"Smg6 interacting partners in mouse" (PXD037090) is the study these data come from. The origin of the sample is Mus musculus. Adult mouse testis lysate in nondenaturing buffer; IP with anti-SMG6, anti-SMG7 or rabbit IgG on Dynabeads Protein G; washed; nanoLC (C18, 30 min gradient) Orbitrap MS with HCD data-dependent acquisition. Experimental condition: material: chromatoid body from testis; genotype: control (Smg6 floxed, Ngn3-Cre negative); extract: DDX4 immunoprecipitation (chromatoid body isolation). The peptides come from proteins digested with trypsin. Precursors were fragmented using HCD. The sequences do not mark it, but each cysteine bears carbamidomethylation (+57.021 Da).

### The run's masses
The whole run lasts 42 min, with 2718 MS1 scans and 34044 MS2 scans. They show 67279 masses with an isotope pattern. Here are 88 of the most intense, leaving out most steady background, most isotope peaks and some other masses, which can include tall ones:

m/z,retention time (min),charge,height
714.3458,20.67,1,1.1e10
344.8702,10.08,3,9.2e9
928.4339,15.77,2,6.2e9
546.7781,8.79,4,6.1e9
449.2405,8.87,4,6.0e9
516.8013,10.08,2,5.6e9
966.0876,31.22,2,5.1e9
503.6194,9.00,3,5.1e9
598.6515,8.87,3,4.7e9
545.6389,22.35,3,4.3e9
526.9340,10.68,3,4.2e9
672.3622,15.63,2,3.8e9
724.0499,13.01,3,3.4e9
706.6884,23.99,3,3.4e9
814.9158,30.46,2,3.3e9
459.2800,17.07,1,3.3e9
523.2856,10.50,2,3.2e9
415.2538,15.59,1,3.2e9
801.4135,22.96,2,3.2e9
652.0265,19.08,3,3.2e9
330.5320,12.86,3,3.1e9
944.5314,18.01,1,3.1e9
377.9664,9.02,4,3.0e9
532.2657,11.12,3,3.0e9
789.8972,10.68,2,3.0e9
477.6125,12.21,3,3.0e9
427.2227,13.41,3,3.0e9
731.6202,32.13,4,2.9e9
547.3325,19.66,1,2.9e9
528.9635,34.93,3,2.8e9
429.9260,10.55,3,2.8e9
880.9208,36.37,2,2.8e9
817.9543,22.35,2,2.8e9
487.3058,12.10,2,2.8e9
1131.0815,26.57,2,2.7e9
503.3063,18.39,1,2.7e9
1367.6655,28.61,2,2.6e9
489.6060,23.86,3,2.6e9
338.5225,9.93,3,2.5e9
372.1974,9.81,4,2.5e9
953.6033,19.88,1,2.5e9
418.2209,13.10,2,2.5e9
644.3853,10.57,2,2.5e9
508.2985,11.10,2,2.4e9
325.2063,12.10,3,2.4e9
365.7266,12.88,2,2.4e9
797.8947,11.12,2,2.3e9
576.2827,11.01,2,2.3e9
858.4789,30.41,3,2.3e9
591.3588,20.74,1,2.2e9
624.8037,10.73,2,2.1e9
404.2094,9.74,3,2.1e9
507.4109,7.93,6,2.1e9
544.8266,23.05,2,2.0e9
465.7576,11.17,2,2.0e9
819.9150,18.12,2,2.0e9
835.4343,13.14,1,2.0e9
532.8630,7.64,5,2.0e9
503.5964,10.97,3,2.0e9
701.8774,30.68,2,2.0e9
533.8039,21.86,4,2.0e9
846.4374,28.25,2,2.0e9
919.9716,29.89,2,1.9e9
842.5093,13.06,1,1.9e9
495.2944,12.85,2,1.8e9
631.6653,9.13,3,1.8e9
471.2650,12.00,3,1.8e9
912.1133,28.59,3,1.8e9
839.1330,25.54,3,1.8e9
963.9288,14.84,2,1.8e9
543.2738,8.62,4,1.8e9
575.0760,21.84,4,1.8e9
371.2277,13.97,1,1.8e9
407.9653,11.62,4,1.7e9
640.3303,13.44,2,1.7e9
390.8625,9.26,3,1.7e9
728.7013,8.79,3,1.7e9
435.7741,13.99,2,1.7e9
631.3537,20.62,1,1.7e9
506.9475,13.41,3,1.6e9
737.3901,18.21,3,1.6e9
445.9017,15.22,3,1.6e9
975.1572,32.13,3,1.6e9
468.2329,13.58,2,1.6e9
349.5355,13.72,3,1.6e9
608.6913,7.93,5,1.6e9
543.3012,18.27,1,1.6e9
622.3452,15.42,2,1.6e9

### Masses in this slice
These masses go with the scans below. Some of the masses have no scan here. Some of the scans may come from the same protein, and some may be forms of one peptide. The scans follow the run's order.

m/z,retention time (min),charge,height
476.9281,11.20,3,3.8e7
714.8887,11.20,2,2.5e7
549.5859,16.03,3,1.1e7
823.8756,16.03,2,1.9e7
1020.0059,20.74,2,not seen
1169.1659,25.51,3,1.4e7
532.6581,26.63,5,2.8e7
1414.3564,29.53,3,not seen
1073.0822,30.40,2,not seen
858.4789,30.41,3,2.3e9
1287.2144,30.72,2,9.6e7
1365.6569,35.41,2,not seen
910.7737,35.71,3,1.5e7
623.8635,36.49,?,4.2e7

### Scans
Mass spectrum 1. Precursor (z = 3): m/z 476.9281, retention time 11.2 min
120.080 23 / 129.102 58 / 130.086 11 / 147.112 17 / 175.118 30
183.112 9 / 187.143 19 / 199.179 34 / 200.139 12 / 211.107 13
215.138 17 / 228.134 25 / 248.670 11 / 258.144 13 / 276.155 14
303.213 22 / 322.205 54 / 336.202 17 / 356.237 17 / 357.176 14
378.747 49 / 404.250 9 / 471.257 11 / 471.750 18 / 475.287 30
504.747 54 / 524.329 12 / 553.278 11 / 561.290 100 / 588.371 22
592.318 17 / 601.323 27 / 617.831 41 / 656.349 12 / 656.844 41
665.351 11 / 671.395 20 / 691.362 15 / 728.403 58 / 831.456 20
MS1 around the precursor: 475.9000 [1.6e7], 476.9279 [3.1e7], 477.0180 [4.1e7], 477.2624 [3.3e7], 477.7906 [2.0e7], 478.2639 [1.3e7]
Peak annotations: 129.102 y1-H2O, 656.844 y11-NH3++, 475.287 y4, 601.323 y10++, 228.134 b2, 588.371 y5, 831.456 y7, 471.750 y8-NH3++, 592.318 y10-H2O++, 147.112 y1, 276.155 y2, 357.176 b3, 258.144 y2-H2O, 211.107 b2-NH3, 200.139 a2, 656.349 y11-H2O++, 471.257 prec-NH3+++, 665.351 y11++, 130.086 y1-NH3, 404.250 y3
Sequences that fit:
* VQELQNEIAKEK (0.99)
Protein: Coiled-coil domain-containing protein 39 (Ccdc39, Q9D5Y1)

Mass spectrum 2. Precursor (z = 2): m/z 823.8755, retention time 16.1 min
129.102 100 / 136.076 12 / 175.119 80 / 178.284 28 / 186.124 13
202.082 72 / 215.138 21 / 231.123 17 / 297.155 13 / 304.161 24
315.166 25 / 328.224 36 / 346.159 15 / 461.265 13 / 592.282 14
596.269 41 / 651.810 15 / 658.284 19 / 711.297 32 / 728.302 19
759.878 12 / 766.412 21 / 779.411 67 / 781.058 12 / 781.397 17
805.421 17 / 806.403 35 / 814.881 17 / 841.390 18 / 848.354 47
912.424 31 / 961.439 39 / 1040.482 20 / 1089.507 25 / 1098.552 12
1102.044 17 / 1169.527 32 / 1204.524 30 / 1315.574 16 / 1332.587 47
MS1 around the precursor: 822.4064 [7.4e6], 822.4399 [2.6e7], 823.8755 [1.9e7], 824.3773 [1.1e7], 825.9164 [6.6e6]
Peak annotations: 175.119 y1, 202.082 b2, 1332.587 y10, 848.354 y6, 596.269 y4, 961.439 y7, 711.297 y5, 1204.524 y9, 1089.507 y8, 315.166 b3, 304.161 y2, 728.302 b12-NH3++, 658.284 y10-NH3++, 814.881 prec-H2O++, 1315.574 y10-NH3, 297.155 b3-H2O, 136.076 Imm-Y
Sequences that fit:
* SNLQDQLHDYEER (0.99)
Protein: Coiled-coil domain-containing protein 39 (Ccdc39, Q9D5Y1)

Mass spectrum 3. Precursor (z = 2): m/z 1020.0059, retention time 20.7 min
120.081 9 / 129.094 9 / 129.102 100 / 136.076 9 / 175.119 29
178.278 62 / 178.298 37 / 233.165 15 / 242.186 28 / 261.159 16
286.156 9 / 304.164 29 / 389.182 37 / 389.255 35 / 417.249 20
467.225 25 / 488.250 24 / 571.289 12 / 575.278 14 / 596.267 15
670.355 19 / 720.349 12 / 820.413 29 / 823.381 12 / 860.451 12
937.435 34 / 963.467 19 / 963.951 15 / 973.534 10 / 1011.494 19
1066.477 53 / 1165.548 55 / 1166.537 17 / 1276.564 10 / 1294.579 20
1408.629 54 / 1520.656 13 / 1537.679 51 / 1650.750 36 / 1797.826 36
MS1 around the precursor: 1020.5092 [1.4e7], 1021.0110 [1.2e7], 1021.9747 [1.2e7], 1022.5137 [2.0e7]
Peak annotations: 1165.548 y9, 1408.629 y11, 1066.477 y8, 1537.679 y12, 1797.826 y14, 1650.750 y13, 389.255 b3, 937.435 y7, 175.119 y1, 304.164 y2, 242.186 b2, 467.225 y3, 1294.579 y10, 1011.494 prec-NH3++, 963.467 y15++, 261.159 internal FL, 233.165 internal FL-CO, 596.267 y4, 1520.656 y12-NH3, 973.534 b8, 1276.564 y10-H2O, 120.081 Imm-F, 136.076 Imm-Y
Sequences that fit:
* IKFLENEVENNIEYER (0.99)
Protein: Coiled-coil domain-containing protein 39 (Ccdc39, Q9D5Y1)

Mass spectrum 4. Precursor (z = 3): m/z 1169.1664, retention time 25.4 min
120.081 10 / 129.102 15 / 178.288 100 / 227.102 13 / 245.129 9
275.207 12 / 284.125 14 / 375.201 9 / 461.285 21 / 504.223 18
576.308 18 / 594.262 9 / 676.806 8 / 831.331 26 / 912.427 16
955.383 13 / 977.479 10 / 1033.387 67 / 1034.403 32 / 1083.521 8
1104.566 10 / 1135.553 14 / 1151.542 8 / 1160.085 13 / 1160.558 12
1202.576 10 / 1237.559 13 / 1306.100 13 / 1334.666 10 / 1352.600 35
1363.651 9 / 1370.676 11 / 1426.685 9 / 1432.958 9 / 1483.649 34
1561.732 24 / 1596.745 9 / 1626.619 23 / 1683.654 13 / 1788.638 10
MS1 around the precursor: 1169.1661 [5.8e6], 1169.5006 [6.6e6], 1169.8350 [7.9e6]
Peak annotations: 1033.387 b9, 1352.600 y11, 1483.649 y12, 831.331 b7, 1626.619 b14, 461.285 y3, 576.308 y4, 504.223 b4, 129.102 y1-H2O, 284.125 internal GPE, 1135.553 y9, 1683.654 b15, 227.102 internal EP, 955.383 b17++, 275.207 y2, 120.081 Imm-F, 977.479 y7, 1596.745 y13, 245.129 internal PF, 676.806 y11++
Sequences that fit:
* MRSEPDDSDPFSFDGPEIMGCTGCQIDWKK (0.90)
Protein: Nucleosome assembly protein 1-like 1 (Nap1l1, P28656)

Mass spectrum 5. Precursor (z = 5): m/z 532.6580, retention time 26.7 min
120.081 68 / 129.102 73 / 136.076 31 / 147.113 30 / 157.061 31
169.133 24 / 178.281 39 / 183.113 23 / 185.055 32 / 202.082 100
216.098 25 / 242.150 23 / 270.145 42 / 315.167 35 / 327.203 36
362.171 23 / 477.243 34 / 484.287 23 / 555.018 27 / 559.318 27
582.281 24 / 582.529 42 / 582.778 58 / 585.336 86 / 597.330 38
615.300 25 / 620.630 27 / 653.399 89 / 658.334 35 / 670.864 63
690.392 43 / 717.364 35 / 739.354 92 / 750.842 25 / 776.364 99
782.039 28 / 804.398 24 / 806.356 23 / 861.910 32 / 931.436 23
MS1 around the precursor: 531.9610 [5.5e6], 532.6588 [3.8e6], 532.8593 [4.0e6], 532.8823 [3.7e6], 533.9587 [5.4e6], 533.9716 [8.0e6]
Peak annotations: 202.082 b2, 739.354 y18+++, 585.336 y5, 129.102 y1-H2O, 315.167 b3, 185.055 b2-NH3, 861.910 y14++, 136.076 Imm-Y, 147.113 y1, 782.039 y19+++, 620.630 y15+++, 804.398 y13++, 484.287 y4, 806.356 b13-NH3++
Sequences that fit:
* SNLQDQLHDYEERINSMTSHLK as its M+1 isotope (0.90)
Protein: Coiled-coil domain-containing protein 39 (Ccdc39, Q9D5Y1)

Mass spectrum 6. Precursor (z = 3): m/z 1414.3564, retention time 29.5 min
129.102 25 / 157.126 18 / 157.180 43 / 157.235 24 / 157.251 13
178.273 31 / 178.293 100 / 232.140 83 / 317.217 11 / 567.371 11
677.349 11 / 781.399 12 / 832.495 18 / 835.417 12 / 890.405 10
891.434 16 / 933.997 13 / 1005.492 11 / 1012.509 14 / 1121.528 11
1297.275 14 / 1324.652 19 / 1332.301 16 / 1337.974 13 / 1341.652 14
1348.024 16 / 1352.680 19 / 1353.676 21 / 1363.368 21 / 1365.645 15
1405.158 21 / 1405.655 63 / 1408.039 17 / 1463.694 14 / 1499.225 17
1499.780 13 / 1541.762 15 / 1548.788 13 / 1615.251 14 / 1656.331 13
Peak annotations: 129.102 y1-H2O, 1324.652 b11, 891.434 b15++, 1541.762 y13, 1341.652 y11, 835.417 y14++, 317.217 y3, 1121.528 b19-H2O++, 567.371 y5
Sequences that fit:
* TKPIWTRNPDDITNEEYGEFYKSLTNDWEEHLAVK as its M+2 isotope (0.60)
* none of these (0.40)
Protein: Heat shock protein HSP 90-alpha (Hsp90aa1, P07901), if the peptide is right

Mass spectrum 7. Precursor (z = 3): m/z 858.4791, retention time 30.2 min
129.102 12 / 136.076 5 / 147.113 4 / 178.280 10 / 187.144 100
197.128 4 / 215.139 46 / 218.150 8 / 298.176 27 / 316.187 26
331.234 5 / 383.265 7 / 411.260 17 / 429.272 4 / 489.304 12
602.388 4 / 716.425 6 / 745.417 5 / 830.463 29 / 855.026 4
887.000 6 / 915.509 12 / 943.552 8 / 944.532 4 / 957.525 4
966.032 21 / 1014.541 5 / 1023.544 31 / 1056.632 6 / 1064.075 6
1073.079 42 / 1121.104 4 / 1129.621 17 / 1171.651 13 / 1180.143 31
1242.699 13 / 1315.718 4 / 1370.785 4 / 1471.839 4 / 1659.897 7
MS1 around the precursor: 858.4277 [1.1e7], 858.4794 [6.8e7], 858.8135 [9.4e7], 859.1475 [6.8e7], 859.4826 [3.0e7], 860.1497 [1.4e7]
Peak annotations: 187.144 a2, 215.139 b2, 1073.079 y21++, 1180.143 y23++, 1023.544 y20++, 830.463 y8, 298.176 b3-H2O, 316.187 b3, 966.032 y19++, 1129.621 y22++, 411.260 b4-H2O, 1171.651 y11, 1242.699 y12, 915.509 y18++, 129.102 y1-H2O, 489.304 y5, 218.150 y2, 943.552 y9, 1659.897 y16, 716.425 y7, 887.000 y17++, 1056.632 y10, 1064.075 y21-H2O++, 1014.541 y20-H2O++, 331.234 y3, 147.113 y1, 1471.839 y14, 602.388 y6, 197.128 b2-H2O, 1370.785 y13, 957.525 y19-NH3++, 1121.104 y22-NH3++, 429.272 b4
Sequences that fit:
* TLTIVDTGIGMTKADLINNLGTIAK (0.50)
* TLTLVDTGIGMTKADLINNLGTIAK (0.50)
The sequence fits with Ile and with Leu.
Protein: Heat shock protein HSP 90-alpha (Hsp90aa1, P07901) (or a close relative)

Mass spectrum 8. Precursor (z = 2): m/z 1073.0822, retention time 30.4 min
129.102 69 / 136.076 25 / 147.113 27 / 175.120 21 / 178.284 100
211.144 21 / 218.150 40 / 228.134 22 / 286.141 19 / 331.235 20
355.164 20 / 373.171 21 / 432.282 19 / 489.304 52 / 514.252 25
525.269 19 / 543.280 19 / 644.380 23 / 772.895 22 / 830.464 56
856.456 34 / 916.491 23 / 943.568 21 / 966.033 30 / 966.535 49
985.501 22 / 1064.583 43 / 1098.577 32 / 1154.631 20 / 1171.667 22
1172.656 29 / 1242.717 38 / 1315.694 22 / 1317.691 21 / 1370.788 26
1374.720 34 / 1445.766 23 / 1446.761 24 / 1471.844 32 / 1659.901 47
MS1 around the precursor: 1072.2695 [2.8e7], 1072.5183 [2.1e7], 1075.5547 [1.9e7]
Peak annotations: 129.102 y1-H2O, 830.464 y8, 489.304 y5, 966.535 y19++ M+1, 1659.901 y16, 1064.583 prec-NH3++, 218.150 y2, 1242.717 y12, 1471.844 y14, 966.033 y19++, 147.113 y1, 1370.788 y13, 228.134 internal IN, 1315.694 b13, 1171.667 y11, 943.568 y9, 373.171 b4, 1154.631 y11-NH3, 355.164 b4-H2O, 331.235 y3, 432.282 y4, 543.280 b6, 525.269 b6-H2O
Sequences that fit:
* VDTGIGMTKADLINNLGTIAK (0.99)
Protein: Heat shock protein HSP 90-alpha (Hsp90aa1, P07901) (or a close relative)

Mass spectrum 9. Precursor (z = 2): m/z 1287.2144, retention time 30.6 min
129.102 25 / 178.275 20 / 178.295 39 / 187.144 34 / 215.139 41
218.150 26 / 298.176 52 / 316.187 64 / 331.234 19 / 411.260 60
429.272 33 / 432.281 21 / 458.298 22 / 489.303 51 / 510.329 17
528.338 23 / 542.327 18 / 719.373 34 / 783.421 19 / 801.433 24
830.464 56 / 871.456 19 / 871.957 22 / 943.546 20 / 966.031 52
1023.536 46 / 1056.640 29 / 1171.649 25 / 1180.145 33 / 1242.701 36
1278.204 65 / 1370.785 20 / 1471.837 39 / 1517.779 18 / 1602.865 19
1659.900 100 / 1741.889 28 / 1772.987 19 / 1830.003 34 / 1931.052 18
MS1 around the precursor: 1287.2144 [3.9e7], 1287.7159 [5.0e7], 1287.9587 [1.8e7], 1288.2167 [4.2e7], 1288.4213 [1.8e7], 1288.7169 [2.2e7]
Peak annotations: 1659.900 y16, 1278.204 prec-H2O++, 316.187 b3, 411.260 b4-H2O, 830.464 y8, 298.176 b3-H2O, 966.031 y19++, 489.303 y5, 1023.536 y20++, 215.139 b2, 1471.837 y14, 1242.701 y12, 187.144 a2, 1830.003 y18, 429.272 b4, 1180.145 y23++, 1056.640 y10, 218.150 y2, 129.102 y1-H2O, 1171.649 y11, 801.433 b8, 528.338 b5, 432.281 y4, 1370.785 y13, 943.546 y9, 783.421 b8-H2O, 331.234 y3, 1602.865 y15, 1772.987 y17, 1931.052 y19, 1517.779 b15, 510.329 b5-H2O
Sequences that fit:
* TLTIVDTGIGMTKADLINNLGTIAK (0.50)
* TLTLVDTGIGMTKADLINNLGTIAK (0.50)
The sequence fits with Ile and with Leu.
Protein: Heat shock protein HSP 90-alpha (Hsp90aa1, P07901) (or a close relative)

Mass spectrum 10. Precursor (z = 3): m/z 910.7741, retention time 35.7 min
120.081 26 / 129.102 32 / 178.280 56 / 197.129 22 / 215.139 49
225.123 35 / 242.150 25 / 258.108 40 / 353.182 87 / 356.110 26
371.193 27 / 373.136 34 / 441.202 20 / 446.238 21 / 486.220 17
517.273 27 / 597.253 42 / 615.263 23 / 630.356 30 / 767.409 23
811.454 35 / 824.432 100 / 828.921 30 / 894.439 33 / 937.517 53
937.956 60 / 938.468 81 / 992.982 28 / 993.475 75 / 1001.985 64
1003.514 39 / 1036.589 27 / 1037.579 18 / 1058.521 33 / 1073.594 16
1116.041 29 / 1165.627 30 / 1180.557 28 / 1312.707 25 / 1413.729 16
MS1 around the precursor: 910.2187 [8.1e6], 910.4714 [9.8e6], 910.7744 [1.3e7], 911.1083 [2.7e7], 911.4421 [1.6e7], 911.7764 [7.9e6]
Peak annotations: 824.432 y8, 353.182 b3-H2O, 993.475 y18-NH3++, 1001.985 y18++, 937.956 y17++, 937.517 y9, 215.139 a2, 597.253 b5-H2O, 258.108 internal QE, 225.123 b2-H2O, 373.136 internal QED, 894.439 y16++, 1058.521 y19++, 129.102 y1-H2O, 828.921 y15++, 1165.627 y11, 630.356 y6, 1116.041 y20++, 1180.557 y21++, 992.982 y18-H2O++, 1036.589 y10, 517.273 y5, 371.193 b3, 120.081 Imm-F, 242.150 internal LQ, 1312.707 y12, 767.409 y7, 615.263 b5, 446.238 y4, 486.220 internal LQED, 1413.729 y13
Sequences that fit:
* ELQEDIQSMENTFEVIGHLANNAK (0.99)
Protein: Coiled-coil domain-containing protein 39 (Ccdc39, Q9D5Y1)

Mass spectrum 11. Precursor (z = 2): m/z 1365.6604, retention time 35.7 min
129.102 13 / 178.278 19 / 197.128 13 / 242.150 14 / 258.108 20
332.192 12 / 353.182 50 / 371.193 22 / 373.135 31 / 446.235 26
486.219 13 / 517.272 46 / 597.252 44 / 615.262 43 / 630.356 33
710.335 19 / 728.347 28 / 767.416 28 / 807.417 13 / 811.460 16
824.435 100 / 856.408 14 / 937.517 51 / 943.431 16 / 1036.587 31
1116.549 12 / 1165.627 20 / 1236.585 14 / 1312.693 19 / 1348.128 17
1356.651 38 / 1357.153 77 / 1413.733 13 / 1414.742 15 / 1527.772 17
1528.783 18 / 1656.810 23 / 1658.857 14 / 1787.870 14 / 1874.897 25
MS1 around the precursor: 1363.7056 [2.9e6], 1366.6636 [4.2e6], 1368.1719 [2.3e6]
Same neutral mass as scan 10, in a different charge state and at about the same time. Shared peaks include that scan's y6, y7, y8, y9, y10, y11, y12 and y13.
Peak annotations: 824.435 y8, 1357.153 prec-NH3++, 937.517 y9, 353.182 b3-H2O, 517.272 y5, 597.252 b5-H2O, 615.262 b5, 1356.651 prec-H2O++, 630.356 y6, 1036.587 y10, 373.135 internal QED, 767.416 y7, 728.347 b6, 446.235 y4, 1874.897 y17, 1656.810 y15, 371.193 b3, 1165.627 y11, 258.108 internal QE, 1312.693 y12, 710.335 b6-H2O, 1528.783 y14 M+1, 1527.772 y14, 943.431 b8, 1414.742 y13 M+1, 242.150 internal LQ, 1787.870 y16, 856.408 b7, 1413.733 y13, 129.102 y1-H2O, 807.417 y8-NH3, 486.219 internal LQED, 332.192 y3
Sequences that fit:
* ELQEDIQSMENTFEVIGHLANNAK (0.99)
Protein: Coiled-coil domain-containing protein 39 (Ccdc39, Q9D5Y1)

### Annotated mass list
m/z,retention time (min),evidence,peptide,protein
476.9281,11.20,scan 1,VQELQNEIAKEK,Ccdc39
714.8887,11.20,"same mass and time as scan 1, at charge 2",VQELQNEIAKEK,Ccdc39
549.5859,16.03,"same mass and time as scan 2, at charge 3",SNLQDQLHDYEER,Ccdc39
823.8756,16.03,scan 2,SNLQDQLHDYEER,Ccdc39
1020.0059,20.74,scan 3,IKFLENEVENNIEYER,Ccdc39
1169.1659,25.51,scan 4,MRSEPDDSDPFSFDGPEIMGCTGCQIDWKK,Nap1l1
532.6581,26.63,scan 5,SNLQDQLHDYEERINSMTSHLK as its M+1 isotope,Ccdc39
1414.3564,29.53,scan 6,TKPIWTRNPDDITNEEYGEFYKSLTNDWEEHLAVK as its M+2 isotope (uncertain),"Hsp90aa1, if the peptide is right"
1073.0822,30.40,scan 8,VDTGIGMTKADLINNLGTIAK,Hsp90aa1 (or a close relative)
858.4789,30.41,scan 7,TLTIVDTGIGMTKADLINNLGTIAK (I or L uncertain),Hsp90aa1 (or a close relative)
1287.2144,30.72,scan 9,TLTIVDTGIGMTKADLINNLGTIAK (I or L uncertain),Hsp90aa1 (or a close relative)
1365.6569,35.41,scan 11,ELQEDIQSMENTFEVIGHLANNAK,Ccdc39
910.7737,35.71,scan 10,ELQEDIQSMENTFEVIGHLANNAK,Ccdc39
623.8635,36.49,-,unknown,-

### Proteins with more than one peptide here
- Scans 1, 2, 3, 5, 10 and 11: 5 peptides of Coiled-coil domain-containing protein 39 (Ccdc39, Q9D5Y1). These scans cover residues 39-60, 266-281, 406-417 and 749-772 of its 937 residues.
- Scans 7, 8 and 9: 2 peptides of Heat shock protein HSP 90-alpha (Hsp90aa1, P07901). These scans cover residues 88-112 of its 733 residues. Each could also come from a close relative. Scan 6 may belong here too.